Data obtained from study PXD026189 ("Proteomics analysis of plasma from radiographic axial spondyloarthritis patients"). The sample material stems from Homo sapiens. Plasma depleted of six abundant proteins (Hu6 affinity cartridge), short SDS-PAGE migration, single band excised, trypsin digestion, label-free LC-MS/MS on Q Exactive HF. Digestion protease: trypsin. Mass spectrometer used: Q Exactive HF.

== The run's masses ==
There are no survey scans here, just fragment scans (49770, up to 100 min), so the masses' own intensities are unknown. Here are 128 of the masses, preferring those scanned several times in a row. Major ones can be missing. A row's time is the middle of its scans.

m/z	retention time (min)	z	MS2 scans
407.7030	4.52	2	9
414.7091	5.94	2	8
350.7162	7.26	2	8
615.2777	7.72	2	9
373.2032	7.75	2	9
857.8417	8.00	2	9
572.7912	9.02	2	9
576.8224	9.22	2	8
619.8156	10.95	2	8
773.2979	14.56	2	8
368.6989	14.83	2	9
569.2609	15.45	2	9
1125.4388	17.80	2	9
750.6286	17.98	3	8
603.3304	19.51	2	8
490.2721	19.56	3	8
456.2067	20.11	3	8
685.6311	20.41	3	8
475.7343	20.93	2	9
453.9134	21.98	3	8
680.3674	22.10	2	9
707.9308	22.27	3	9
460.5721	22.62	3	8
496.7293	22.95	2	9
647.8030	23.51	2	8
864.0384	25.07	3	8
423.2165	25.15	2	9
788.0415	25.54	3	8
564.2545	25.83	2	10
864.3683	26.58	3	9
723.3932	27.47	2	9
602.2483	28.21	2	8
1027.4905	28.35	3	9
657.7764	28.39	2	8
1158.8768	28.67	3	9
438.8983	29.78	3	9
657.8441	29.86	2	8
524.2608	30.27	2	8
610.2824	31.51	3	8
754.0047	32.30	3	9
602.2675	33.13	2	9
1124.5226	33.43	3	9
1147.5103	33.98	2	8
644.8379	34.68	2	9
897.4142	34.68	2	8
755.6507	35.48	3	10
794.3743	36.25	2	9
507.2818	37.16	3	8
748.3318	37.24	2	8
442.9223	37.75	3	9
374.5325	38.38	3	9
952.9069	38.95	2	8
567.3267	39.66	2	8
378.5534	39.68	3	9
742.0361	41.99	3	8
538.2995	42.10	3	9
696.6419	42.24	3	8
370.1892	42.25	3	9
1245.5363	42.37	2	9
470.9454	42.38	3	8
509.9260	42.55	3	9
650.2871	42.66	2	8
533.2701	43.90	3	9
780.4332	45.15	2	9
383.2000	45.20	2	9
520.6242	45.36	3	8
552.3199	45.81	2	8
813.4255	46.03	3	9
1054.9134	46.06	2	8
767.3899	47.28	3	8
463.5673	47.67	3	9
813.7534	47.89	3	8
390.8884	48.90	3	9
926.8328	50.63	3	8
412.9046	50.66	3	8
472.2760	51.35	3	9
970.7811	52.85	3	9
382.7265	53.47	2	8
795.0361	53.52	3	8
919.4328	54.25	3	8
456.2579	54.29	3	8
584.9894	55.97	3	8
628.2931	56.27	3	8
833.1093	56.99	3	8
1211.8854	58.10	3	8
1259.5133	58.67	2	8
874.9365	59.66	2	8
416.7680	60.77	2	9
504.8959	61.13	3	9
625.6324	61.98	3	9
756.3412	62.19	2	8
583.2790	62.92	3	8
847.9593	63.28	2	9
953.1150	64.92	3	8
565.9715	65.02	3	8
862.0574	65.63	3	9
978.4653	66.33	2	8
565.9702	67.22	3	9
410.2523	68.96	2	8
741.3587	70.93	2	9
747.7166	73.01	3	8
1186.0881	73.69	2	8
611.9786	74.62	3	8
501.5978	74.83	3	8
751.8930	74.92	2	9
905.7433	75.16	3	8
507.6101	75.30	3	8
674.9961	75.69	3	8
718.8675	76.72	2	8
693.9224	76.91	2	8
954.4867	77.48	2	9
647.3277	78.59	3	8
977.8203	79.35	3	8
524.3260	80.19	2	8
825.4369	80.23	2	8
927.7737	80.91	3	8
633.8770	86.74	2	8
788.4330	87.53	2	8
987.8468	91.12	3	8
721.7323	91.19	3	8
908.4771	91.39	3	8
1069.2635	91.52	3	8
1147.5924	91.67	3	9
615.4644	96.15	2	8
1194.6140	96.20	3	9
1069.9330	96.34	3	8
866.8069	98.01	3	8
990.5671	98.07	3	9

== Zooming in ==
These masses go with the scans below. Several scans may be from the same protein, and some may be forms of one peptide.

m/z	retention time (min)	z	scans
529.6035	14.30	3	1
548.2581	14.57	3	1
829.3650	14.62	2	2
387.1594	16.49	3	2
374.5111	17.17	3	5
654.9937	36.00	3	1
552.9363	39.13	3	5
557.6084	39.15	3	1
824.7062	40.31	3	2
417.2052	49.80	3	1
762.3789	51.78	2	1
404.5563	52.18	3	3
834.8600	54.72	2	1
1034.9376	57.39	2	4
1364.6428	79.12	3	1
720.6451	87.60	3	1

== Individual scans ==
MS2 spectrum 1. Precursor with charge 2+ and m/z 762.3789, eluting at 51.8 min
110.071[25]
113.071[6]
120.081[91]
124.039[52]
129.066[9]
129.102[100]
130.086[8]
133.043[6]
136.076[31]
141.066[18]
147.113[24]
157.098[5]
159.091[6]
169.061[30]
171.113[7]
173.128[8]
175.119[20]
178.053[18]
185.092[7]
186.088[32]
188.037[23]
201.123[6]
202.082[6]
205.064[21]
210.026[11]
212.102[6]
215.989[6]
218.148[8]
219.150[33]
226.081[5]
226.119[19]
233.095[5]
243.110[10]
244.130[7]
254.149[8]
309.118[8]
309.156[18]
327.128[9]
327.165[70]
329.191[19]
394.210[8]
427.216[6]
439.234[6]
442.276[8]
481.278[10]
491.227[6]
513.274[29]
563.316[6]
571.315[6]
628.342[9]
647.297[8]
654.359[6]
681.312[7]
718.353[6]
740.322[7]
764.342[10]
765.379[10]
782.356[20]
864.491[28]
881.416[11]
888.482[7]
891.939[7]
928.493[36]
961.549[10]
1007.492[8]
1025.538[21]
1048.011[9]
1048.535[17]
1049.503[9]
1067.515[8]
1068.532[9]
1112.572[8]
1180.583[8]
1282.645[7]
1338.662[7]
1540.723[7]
Fragment matches: 147.11 = y1, 218.15 = y2, 681.31 = y5, 782.36 = y6, 881.42 = y7, 1067.52 = y9, 1180.58 = y10, 1338.66 = y12, 186.09 = b2, 243.11 = b3, 129.10 = y1-H2O, 130.09 = y1-NH3, 201.12 = y2-NH3, 764.34 = y6-H2O, 1049.50 = y9-H2O, 169.06 = b2-NH3, 226.08 = b3-NH3, 327.13 = b4-NH3, 439.23 = b5-H2O, 110.07 = Imm-H, 136.08 = Imm-Y
Rank 1: GQGTLSVVTM[+31.9898]YHAK
Assignment confidence: 85%
Source protein: Complement C3 (C3, P01024)

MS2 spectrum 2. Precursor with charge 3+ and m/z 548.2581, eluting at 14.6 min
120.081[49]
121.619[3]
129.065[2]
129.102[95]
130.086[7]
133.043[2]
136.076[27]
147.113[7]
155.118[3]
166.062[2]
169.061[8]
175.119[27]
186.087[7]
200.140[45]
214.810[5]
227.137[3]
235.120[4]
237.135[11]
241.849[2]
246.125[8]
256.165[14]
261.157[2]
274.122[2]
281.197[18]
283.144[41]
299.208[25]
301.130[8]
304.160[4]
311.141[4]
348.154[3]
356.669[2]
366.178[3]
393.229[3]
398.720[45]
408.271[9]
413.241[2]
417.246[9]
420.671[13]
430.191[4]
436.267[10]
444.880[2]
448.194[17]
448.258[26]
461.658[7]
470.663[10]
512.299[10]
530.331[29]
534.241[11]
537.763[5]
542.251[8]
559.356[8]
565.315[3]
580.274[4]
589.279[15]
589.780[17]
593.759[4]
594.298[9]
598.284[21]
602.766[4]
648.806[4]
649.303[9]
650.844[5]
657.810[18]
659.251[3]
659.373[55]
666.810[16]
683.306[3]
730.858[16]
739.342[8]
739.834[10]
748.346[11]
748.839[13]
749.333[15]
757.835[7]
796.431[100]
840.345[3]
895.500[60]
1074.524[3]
Fragment matches: 147.11 = y1, 261.16 = y2, 559.36 = y5, 598.28 = y10²⁺, 666.81 = y11²⁺, 444.88 = y11³⁺, 748.35 = y12²⁺, 311.14 = b2, 448.19 = b3, 840.35 = b6, 420.67 = b6²⁺, 748.84 = b12²⁺, 129.10 = y1-H2O, 130.09 = y1-NH3, 589.28 = y10-H2O²⁺, 589.78 = y10-NH3²⁺, 657.81 = y11-H2O²⁺, 739.34 = y12-H2O²⁺, 430.19 = b3-H2O, 683.31 = b11-NH3²⁺, 739.83 = b12-H2O²⁺, 283.14 = a2, 542.25 = prec-H2O³⁺, 299.21 = internal GKL, 120.08 = Imm-F, 136.08 = Imm-Y
Rank 1: FYHPEKEDGKLNK with a potassium ion in place of a proton (+37.956 Da); the site is not settled
Assignment confidence: 90%
Source protein: Complement C3 (C3, P01024)

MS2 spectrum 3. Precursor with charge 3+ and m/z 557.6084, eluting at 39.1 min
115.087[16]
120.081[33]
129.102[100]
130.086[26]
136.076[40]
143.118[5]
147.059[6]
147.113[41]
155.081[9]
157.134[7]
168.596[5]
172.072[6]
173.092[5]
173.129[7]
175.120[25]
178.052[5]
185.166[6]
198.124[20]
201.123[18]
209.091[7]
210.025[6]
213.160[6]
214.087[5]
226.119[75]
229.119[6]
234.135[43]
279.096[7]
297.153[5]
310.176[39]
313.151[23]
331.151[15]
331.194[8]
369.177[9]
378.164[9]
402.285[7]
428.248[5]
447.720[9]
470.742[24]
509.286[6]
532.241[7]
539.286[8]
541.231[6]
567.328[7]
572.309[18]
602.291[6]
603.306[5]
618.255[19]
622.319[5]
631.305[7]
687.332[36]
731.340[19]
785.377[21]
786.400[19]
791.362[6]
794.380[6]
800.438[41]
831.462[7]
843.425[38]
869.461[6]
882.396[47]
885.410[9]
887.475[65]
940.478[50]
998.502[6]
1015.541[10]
Fragment matches: 147.11 = y1, 310.18 = y2, 572.31 = y4, 687.33 = y5, 786.40 = y6, 843.43 = y7, 940.48 = y8, 470.74 = y8²⁺, 229.12 = b2, 428.25 = b4, 602.29 = b5, 731.34 = b6, 885.41 = b8, 129.10 = y1-H2O, 130.09 = y1-NH3, 201.12 = a2, 369.18 = internal PGVD, 378.16 = internal VDY, 532.24 = internal PGVDY, 541.23 = internal DYVY, 631.31 = internal PGVDYV, 136.08 = Imm-Y
Rank 1: LDKAC[+71.0371]EPGVDYVYK
Assignment confidence: 75%
Source protein: Complement C3 (C3, P01024), if the peptide is right

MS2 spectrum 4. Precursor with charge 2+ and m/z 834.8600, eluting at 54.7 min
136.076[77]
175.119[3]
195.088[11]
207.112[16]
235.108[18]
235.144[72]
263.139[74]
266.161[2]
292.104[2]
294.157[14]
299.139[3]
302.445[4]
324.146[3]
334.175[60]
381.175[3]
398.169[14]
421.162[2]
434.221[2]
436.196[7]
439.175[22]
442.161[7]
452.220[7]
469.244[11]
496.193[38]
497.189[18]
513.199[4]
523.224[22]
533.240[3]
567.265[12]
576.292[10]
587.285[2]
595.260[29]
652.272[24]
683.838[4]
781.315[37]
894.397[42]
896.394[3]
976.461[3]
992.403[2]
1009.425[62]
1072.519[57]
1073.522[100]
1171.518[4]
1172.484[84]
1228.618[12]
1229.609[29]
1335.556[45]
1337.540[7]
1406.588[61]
Fragment matches: 175.12 = y1, 436.20 = y3, 523.22 = y4, 652.27 = y5, 781.32 = y6, 894.40 = y7, 1009.43 = y8, 1172.48 = y9, 1335.56 = y10, 1406.59 = y11, 263.14 = b2, 334.18 = b3, 992.40 = y8-NH3, 235.14 = a2, 207.11 = internal YA-CO, 235.11 = internal YA, 398.17 = internal YAY, 442.16 = internal YYN[+0.9840], 513.20 = internal AYYN[+0.9840], 136.08 = Imm-Y
Rank 1: VYAYYN[+0.9840]LEESC[+57.0215]TR
Assignment confidence: 99%
Source protein: Complement C3 (C3, P01024)

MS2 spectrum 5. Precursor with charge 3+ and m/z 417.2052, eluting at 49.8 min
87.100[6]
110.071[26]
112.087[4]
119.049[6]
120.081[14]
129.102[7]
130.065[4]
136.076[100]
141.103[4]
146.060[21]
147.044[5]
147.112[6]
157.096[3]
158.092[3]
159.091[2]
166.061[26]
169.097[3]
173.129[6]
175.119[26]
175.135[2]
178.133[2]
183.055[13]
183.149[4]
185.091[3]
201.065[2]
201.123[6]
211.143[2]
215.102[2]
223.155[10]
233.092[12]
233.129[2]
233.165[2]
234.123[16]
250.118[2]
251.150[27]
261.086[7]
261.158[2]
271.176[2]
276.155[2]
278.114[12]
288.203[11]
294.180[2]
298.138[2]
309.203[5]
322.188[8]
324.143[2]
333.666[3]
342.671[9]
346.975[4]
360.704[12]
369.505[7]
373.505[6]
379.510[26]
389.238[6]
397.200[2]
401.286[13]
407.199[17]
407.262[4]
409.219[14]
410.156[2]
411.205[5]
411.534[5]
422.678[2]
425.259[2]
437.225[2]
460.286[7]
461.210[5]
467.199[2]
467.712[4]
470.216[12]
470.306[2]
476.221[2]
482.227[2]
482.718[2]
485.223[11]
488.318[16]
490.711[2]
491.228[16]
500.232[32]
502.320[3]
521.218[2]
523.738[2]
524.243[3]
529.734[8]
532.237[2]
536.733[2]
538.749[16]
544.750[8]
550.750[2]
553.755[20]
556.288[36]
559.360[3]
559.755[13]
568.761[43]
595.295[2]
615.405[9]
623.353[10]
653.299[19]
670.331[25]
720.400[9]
Fragment matches: 175.12 = y1, 288.20 = y2, 401.29 = y3, 488.32 = y4, 559.36 = y5, 500.23 = y8²⁺, 568.76 = y9²⁺, 379.51 = y9³⁺, 251.15 = b2, 437.23 = b3, 158.09 = y1-NH3, 271.18 = y2-NH3, 470.31 = y4-H2O, 491.23 = y8-H2O²⁺, 559.76 = y9-H2O²⁺, 223.16 = a2, 411.21 = prec-H2O³⁺, 411.53 = prec-NH3³⁺, 110.07 = Imm-H, 112.09 = Imm-R-NH3, 159.09 = Imm-W
Rank 1: IHWESASLLR and a calcium ion in place of two protons (+37.947 Da), position not fixed by the fragments
Assignment confidence: 90%
Source protein: Complement C3 (C3, P01024)

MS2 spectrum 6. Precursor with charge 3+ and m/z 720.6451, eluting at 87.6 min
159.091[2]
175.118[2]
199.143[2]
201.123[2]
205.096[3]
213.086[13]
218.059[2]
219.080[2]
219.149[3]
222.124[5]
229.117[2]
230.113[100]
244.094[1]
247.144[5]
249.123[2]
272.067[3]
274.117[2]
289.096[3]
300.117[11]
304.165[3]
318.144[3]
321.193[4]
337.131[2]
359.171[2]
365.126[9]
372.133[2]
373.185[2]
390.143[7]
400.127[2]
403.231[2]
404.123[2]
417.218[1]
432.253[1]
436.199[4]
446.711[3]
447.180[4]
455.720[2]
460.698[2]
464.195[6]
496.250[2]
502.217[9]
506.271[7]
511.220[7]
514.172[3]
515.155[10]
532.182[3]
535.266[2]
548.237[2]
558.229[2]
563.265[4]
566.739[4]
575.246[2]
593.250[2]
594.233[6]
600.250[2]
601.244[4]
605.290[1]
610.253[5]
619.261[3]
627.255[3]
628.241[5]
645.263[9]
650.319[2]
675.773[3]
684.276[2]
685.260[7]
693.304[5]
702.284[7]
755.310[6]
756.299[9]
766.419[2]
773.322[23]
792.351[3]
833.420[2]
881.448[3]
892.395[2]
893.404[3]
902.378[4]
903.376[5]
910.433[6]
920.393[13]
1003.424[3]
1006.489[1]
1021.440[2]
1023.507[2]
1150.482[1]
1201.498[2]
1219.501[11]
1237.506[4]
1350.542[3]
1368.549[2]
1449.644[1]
Fragment matches: 230.11 = y2, 390.14 = y3, 594.23 = y5, 693.30 = y6, 289.10 = b2, 532.18 = b4, 645.26 = b5, 702.28 = b6, 773.32 = b7, 920.39 = b8, 1021.44 = b9, 1150.48 = b10, 1237.51 = b11, 1368.55 = b12, 213.09 = y2-NH3, 372.13 = y3-H2O, 272.07 = b2-NH3, 400.13 = b3-NH3, 514.17 = b4-H2O, 515.16 = b4-NH3, 627.26 = b5-H2O, 628.24 = b5-NH3, 684.28 = b6-H2O, 685.26 = b6-NH3, 755.31 = b7-H2O, 756.30 = b7-NH3, 902.38 = b8-H2O, 1003.42 = b9-H2O, 1219.50 = b11-H2O, 1350.54 = b12-H2O, 892.40 = a8, 199.14 = internal VV, 201.12 = internal DL-CO, 205.10 = internal FG, 218.06 = internal GC[+57.0215], 219.08 = internal SM, 219.15 = internal VF-CO, 229.12 = internal DL, 244.09 = internal QD, 247.14 = internal VF, 249.12 = internal FT, 304.17 = internal VFG, 365.13 = internal FGC[+57.0215], 403.23 = internal VVFG, 404.12 = internal C[+57.0215]QD, 417.22 = internal SMVV, 464.20 = internal VFGC[+57.0215], 903.38 = b8-H2O+i
Rank 1: QC[+57.0215]QDLGAFTESMVVFGC[+57.0215]PN
Assignment confidence: 99%
Source protein: Complement C3 (C3, P01024)

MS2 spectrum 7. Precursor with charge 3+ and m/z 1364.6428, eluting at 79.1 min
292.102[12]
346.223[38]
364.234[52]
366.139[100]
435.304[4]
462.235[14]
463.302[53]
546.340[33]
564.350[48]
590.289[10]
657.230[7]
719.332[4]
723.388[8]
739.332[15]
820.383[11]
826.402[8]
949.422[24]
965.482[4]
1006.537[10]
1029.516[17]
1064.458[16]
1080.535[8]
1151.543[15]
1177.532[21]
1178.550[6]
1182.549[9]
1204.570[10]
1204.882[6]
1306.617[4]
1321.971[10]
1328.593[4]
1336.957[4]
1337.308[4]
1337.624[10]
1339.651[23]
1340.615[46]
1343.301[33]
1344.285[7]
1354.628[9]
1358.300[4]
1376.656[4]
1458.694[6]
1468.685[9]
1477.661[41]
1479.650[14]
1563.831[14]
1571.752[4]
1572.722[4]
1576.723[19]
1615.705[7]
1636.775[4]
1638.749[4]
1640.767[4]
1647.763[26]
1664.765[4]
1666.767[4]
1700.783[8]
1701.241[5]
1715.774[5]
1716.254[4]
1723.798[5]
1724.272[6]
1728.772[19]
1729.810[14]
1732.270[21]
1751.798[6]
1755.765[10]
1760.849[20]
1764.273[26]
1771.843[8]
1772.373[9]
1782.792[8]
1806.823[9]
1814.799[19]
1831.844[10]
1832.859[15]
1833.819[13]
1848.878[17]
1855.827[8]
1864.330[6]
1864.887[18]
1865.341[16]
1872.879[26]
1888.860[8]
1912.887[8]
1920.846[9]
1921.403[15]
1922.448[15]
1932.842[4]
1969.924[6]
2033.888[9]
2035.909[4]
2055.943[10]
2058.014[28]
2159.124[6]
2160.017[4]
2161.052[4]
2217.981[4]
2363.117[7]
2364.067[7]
Fragment matches: none made
Rank 1: unassigned

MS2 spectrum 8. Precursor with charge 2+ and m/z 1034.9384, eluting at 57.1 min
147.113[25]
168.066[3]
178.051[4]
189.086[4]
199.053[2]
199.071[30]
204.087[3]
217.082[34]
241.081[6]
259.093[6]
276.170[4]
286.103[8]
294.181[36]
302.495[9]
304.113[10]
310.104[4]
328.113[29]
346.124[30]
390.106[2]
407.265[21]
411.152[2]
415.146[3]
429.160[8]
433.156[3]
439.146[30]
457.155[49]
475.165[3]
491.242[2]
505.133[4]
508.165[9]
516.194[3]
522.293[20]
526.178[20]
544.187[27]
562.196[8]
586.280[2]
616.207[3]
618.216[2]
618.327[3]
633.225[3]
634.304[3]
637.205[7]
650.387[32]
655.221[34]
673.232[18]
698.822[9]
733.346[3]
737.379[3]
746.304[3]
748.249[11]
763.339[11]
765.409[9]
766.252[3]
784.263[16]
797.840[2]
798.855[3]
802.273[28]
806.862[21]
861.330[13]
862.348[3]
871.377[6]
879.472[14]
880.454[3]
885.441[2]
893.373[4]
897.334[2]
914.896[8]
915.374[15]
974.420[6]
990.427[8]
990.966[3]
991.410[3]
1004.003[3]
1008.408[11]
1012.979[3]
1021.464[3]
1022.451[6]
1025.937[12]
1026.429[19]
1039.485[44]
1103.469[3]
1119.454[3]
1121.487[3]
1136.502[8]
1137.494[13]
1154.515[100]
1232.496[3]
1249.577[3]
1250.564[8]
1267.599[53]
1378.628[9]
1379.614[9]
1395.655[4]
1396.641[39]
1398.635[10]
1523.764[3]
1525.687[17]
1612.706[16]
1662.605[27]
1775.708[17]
Fragment matches: none made
Rank 1: unknown

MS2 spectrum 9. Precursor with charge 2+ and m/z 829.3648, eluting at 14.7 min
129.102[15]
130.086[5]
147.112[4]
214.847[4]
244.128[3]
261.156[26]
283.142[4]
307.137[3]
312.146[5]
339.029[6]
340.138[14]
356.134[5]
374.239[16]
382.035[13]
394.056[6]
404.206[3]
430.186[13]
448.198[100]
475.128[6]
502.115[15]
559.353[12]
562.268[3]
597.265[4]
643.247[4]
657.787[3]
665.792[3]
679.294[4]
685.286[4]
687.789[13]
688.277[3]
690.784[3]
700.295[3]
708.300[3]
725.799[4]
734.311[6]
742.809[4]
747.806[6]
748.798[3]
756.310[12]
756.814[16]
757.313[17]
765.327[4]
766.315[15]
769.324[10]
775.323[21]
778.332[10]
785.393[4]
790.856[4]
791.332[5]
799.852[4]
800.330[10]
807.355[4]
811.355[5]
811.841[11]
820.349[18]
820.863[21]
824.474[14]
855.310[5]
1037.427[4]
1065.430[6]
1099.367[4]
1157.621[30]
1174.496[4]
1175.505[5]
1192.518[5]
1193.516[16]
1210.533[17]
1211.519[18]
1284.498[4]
Against scan 2, this peptide measures about 14.96 Da heavier. Recurring here: that scan's b3, y1, y2 and y5. Moved by the same mass, divided by the ion's charge: scan 2's b6 to 855.31, b12²⁺ to 756.31.
Fragment matches: 147.11 = y1, 261.16 = y2, 374.24 = y3, 559.35 = y5, 1210.53 = y10, 448.20 = b3, 855.31 = b6, 1099.37 = b8, 1284.50 = b10, 756.31 = b12²⁺, 129.10 = y1-H2O, 130.09 = y1-NH3, 244.13 = y2-NH3, 1192.52 = y10-H2O, 1193.52 = y10-NH3, 597.27 = y10-NH3²⁺, 665.79 = y11-NH3²⁺, 430.19 = b3-H2O, 690.78 = b11-NH3²⁺, 747.81 = b12-NH3²⁺, 283.14 = a2, 820.35 = prec-H2O²⁺, 820.86 = prec-NH3²⁺, 756.81 = b12²⁺+i, 757.31 = b12²⁺+2i
Rank 1: FYHPEKEDGKLNK, carrying an iron(III) ion in place of three protons (+52.911 Da) at an undetermined site
Assignment confidence: 90%
Source protein: Complement C3 (C3, P01024)

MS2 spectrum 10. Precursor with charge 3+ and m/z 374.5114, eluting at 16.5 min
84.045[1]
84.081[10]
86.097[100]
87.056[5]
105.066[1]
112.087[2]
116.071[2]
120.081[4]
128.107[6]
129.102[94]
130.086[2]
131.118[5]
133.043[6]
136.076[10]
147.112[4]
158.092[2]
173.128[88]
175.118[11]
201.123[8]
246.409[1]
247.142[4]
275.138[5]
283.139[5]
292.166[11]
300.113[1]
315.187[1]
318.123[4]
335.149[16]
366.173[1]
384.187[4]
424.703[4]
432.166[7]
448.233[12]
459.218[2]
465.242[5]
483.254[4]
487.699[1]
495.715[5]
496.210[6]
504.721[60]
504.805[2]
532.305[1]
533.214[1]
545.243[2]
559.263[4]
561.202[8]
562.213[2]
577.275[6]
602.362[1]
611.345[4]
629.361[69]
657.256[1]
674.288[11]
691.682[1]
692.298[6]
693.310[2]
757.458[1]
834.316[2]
Fragment matches: 175.12 = y1, 335.15 = y2, 448.23 = y3, 577.28 = y4, 692.30 = y5, 424.70 = y6²⁺, 504.72 = y7²⁺, 545.24 = b4, 674.29 = b5, 158.09 = y1-NH3, 318.12 = y2-NH3, 559.26 = y4-H2O, 495.72 = y7-H2O²⁺, 496.21 = y7-NH3²⁺, 657.26 = b5-NH3, 432.17 = internal C[+57.0215]RD, 561.20 = internal C[+57.0215]RDE, 84.05 = Imm-E-H2O, 86.10 = Imm-L/I, 112.09 = Imm-R-NH3, 133.04 = Imm-C(cam)
Rank 1: LC[+57.0215]RDELC[+57.0215]R
Assignment confidence: 99%
Source protein: Complement C3 (C3, P01024)

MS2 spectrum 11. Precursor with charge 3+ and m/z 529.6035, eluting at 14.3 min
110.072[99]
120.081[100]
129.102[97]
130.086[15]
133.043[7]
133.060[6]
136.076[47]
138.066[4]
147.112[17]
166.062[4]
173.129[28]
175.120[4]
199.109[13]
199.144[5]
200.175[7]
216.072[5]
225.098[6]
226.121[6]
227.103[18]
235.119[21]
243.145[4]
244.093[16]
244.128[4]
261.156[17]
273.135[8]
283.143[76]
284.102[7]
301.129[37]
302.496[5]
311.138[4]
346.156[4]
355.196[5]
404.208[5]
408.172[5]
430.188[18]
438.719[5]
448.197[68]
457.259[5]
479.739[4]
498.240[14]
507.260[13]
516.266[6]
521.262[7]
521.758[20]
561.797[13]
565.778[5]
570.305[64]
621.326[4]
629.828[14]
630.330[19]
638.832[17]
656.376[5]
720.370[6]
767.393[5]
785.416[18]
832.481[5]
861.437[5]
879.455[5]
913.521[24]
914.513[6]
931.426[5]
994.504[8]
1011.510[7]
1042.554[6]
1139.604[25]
Compared with scan 2, the neutral mass is about 55.96 Da lighter. The peaks in common include scan 2's b2, b3, y1 and y2. Shifted by that mass, divided by the ion's charge: scan 2's y10²⁺ to 570.31, y11²⁺ to 638.83, y12²⁺ to 720.37.
Fragment matches: 147.11 = y1, 261.16 = y2, 656.38 = y6, 785.42 = y7, 913.52 = y8, 457.26 = y8²⁺, 1042.55 = y9, 1139.60 = y10, 570.31 = y10²⁺, 638.83 = y11²⁺, 720.37 = y12²⁺, 311.14 = b2, 448.20 = b3, 931.43 = b7, 129.10 = y1-H2O, 130.09 = y1-NH3, 243.15 = y2-H2O, 244.13 = y2-NH3, 767.39 = y7-H2O, 561.80 = y10-NH3²⁺, 629.83 = y11-H2O²⁺, 630.33 = y11-NH3²⁺, 430.19 = b3-H2O, 283.14 = a2, 199.11 = internal PE-CO, 227.10 = internal PE, 235.12 = internal HP, 273.14 = internal YH-CO, 301.13 = internal YH, 355.20 = internal PEK, 110.07 = Imm-H, 120.08 = Imm-F, 136.08 = Imm-Y
Rank 1: FYHPEKED[-18.0106]GKLNK
Assignment confidence: 80%
Source protein: Complement C3 (C3, P01024), if the peptide is right

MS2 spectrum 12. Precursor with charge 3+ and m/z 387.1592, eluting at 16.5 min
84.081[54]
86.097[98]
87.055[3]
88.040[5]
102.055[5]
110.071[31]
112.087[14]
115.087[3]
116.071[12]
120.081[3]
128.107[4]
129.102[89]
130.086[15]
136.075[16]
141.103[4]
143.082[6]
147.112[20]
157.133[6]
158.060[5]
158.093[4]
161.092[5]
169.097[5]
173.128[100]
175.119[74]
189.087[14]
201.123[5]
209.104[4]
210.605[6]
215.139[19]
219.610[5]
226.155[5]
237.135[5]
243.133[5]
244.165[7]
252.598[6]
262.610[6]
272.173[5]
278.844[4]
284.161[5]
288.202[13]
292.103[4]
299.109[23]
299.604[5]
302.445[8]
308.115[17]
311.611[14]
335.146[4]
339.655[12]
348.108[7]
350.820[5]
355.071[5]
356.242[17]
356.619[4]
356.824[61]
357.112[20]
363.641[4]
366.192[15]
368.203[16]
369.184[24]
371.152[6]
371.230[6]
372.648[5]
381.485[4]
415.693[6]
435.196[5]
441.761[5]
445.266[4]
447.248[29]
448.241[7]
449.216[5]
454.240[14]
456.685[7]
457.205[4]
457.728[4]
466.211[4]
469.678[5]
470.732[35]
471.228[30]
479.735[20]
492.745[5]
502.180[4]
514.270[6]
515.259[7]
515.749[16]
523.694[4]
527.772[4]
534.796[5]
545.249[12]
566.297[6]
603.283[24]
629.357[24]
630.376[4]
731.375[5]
Against scan 10, the neutral mass is about 37.94 Da heavier. The peaks in common include that scan's b4, y1 and y2. Moved by the same mass, divided by the ion's charge: scan 10's y7²⁺ to 523.69.
Fragment matches: 175.12 = y1, 335.15 = y2, 308.12 = y4²⁺, 523.69 = y7²⁺, 545.25 = b4, 356.62 = b5²⁺, 158.09 = y1-NH3, 299.11 = y4-H2O²⁺, 299.60 = y4-NH3²⁺, 357.11 = y5-NH3²⁺, 348.11 = b5-NH3²⁺, 381.49 = prec-NH3³⁺, 86.10 = Imm-L/I, 88.04 = Imm-D, 112.09 = Imm-R-NH3
Rank 1: LC[+57.0215]RDELC[+57.0215]R, carrying a calcium ion in place of two protons (+37.947 Da) at an undetermined site
Assignment confidence: 90%
Source protein: Complement C3 (C3, P01024)

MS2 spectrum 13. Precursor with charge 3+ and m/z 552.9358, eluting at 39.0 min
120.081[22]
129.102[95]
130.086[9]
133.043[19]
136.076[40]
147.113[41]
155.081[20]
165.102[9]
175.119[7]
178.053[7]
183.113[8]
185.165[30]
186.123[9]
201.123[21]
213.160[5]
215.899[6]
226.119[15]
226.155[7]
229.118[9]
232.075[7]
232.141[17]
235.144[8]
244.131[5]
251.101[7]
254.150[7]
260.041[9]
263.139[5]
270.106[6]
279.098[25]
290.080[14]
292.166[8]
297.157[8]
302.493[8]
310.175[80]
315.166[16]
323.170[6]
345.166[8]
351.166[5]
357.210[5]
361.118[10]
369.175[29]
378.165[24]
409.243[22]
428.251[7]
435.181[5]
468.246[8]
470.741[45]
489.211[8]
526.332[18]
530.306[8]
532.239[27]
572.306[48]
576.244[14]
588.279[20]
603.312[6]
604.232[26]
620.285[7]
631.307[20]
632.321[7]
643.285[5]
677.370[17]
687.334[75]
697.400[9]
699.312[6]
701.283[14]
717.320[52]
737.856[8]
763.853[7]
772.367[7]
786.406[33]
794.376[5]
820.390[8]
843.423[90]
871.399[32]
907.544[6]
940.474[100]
Fragment matches: 147.11 = y1, 310.18 = y2, 409.24 = y3, 572.31 = y4, 687.33 = y5, 786.41 = y6, 843.42 = y7, 940.47 = y8, 470.74 = y8²⁺, 229.12 = b2, 357.21 = b3, 428.25 = b4, 588.28 = b5, 717.32 = b6, 871.40 = b8, 129.10 = y1-H2O, 130.09 = y1-NH3, 292.17 = y2-H2O, 699.31 = b6-H2O, 201.12 = a2, 155.08 = internal PG, 232.08 = internal AC[+57.0215], 235.14 = internal YV-CO, 244.13 = internal DK, 251.10 = internal DY-CO, 254.15 = internal PGV, 263.14 = internal YV, 279.10 = internal DY, 290.08 = internal C[+57.0215]E, 315.17 = internal DKA, 361.12 = internal AC[+57.0215]E, 369.18 = internal PGVD, 378.17 = internal VDY, 489.21 = internal KAC[+57.0215]E, 532.24 = internal PGVDY, 631.31 = internal PGVDYV, 133.04 = Imm-C(cam), 136.08 = Imm-Y
Rank 1: LDKAC[+57.0215]EPGVDYVYK
Assignment confidence: 99%
Source protein: Complement C3 (C3, P01024)

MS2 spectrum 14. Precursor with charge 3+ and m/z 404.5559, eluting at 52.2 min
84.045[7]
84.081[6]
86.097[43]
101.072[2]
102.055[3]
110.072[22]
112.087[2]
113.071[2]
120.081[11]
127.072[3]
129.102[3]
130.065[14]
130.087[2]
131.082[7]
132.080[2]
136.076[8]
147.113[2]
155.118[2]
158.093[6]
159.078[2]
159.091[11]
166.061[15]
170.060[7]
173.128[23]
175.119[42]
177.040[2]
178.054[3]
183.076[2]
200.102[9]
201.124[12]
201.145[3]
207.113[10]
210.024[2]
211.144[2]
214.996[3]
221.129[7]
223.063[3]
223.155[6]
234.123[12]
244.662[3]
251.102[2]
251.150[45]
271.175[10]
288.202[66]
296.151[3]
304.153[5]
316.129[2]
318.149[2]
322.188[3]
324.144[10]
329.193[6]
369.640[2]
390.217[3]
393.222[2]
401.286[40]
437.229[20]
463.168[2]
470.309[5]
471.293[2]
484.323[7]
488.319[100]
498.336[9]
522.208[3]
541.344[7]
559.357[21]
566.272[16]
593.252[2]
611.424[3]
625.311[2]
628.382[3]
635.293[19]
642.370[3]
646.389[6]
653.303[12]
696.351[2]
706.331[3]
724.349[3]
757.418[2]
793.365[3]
Against scan 5, the neutral mass is about 37.95 Da lighter. Recurring here: scan 5's b2, b3, y1, y2, y3, y4 and y5.
Fragment matches: 175.12 = y1, 288.20 = y2, 401.29 = y3, 201.15 = y3²⁺, 488.32 = y4, 244.66 = y4²⁺, 559.36 = y5, 646.39 = y6, 251.15 = b2, 437.23 = b3, 566.27 = b4, 653.30 = b5, 158.09 = y1-NH3, 271.18 = y2-NH3, 470.31 = y4-H2O, 471.29 = y4-NH3, 541.34 = y5-H2O, 628.38 = y6-H2O, 757.42 = y7-H2O, 635.29 = b5-H2O, 318.15 = b5-H2O²⁺, 706.33 = b6-H2O, 793.37 = b7-H2O, 223.16 = a2, 625.31 = a5, 131.08 = internal SA-CO, 159.08 = internal SA, 173.13 = internal SL-CO, 201.12 = internal SL, 296.15 = internal HW-CO, 316.13 = internal WE, 324.14 = internal HW, 84.05 = Imm-E-H2O, 86.10 = Imm-L/I, 102.06 = Imm-E, 110.07 = Imm-H, 112.09 = Imm-R-NH3, 159.09 = Imm-W
Rank 1: IHWESASLLR
Assignment confidence: 99%
Source protein: Complement C3 (C3, P01024)

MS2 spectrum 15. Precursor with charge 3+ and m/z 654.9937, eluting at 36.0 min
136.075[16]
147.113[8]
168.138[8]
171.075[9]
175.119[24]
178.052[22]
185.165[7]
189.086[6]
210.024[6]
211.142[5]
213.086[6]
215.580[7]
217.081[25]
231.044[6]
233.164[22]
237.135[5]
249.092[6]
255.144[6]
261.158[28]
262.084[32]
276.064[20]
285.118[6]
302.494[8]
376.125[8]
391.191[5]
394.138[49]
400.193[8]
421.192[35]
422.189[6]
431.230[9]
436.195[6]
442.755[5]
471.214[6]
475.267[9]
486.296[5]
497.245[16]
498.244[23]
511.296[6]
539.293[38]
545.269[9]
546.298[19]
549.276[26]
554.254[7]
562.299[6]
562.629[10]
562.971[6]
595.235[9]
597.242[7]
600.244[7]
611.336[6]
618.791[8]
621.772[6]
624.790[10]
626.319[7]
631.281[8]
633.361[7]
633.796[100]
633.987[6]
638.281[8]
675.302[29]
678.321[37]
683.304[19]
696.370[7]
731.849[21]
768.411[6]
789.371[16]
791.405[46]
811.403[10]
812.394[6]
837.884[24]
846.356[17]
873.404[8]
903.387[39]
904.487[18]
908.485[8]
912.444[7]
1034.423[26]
Fragment matches: 175.12 = y1, 436.20 = y3, 549.28 = y4, 678.32 = y5, 791.41 = y6, 904.49 = y7, 497.25 = b4, 696.37 = b6, 811.40 = b7, 912.44 = b8, 237.14 = b2-NH3
Rank 1: RPQDAKN[+0.9840]TM[+15.9949]ILEIC[+57.0215]TR
Assignment confidence: 90%
Source protein: Complement C3 (C3, P01024)

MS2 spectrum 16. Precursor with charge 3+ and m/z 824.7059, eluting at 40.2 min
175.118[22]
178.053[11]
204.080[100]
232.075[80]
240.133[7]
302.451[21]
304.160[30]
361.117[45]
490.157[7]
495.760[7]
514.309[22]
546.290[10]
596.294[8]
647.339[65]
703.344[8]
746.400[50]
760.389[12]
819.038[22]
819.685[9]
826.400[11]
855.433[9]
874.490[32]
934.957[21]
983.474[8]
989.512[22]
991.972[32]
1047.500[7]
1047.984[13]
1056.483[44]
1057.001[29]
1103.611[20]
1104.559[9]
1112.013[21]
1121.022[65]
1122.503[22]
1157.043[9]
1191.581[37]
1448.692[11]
Fragment matches: 175.12 = y1, 304.16 = y2, 546.29 = y4, 647.34 = y5, 746.40 = y6, 874.49 = y7, 989.51 = y8, 1104.56 = y9, 1191.58 = y10, 596.29 = y10²⁺, 934.96 = y15²⁺, 991.97 = y16²⁺, 1056.48 = y17²⁺, 1121.02 = y18²⁺, 232.08 = b2, 361.12 = b3, 490.16 = b4, 983.47 = y16-NH3²⁺, 1047.50 = y17-H2O²⁺, 1047.98 = y17-NH3²⁺, 1112.01 = y18-H2O²⁺, 204.08 = a2, 819.04 = prec-NH3³⁺
Rank 1: C[+57.0215]AEENC[+57.0215]FIQ[+0.9840]KSDDKVTLEER
Assignment confidence: 90%
Source protein: Complement C3 (C3, P01024)

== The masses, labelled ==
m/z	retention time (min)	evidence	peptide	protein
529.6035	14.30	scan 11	FYHPEKED[-18.0106]GKLNK (uncertain)	C3, if the peptide is right
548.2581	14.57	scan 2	FYHPEKEDGKLNK with a potassium ion in place of a proton (+37.956 Da) (unlocalised)	C3
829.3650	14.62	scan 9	FYHPEKEDGKLNK plus an iron(III) ion in place of three protons (+52.911 Da), site not determined	C3
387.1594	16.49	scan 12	LC[+57.0215]RDELC[+57.0215]R plus a calcium ion in place of two protons (+37.947 Da), site not determined	C3
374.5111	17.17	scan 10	LC[+57.0215]RDELC[+57.0215]R	C3
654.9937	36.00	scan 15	RPQDAKN[+0.9840]TM[+15.9949]ILEIC[+57.0215]TR	C3
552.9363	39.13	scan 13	LDKAC[+57.0215]EPGVDYVYK	C3
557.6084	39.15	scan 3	LDKAC[+71.0371]EPGVDYVYK (uncertain)	C3, if the peptide is right
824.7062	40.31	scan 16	C[+57.0215]AEENC[+57.0215]FIQ[+0.9840]KSDDKVTLEER	C3
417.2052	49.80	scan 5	IHWESASLLR and a calcium ion in place of two protons (+37.947 Da), position not fixed by the fragments	C3
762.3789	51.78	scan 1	GQGTLSVVTM[+31.9898]YHAK	C3
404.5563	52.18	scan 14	IHWESASLLR	C3
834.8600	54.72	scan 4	VYAYYN[+0.9840]LEESC[+57.0215]TR	C3
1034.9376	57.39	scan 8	not assigned	-
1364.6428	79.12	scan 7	not assigned	-
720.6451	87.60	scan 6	QC[+57.0215]QDLGAFTESMVVFGC[+57.0215]PN	C3

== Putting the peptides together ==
- Scans 1, 2, 4, 5, 6, 9, 10, 12, 13, 14, 15 and 16: 9 peptides of Complement C3 (C3, P01024). These scans cover residues 1311-1320, 1338-1351, 1376-1391, 1479-1546 and 1645-1663 of its 1663 residues. Scans 3 and 11 may belong here too.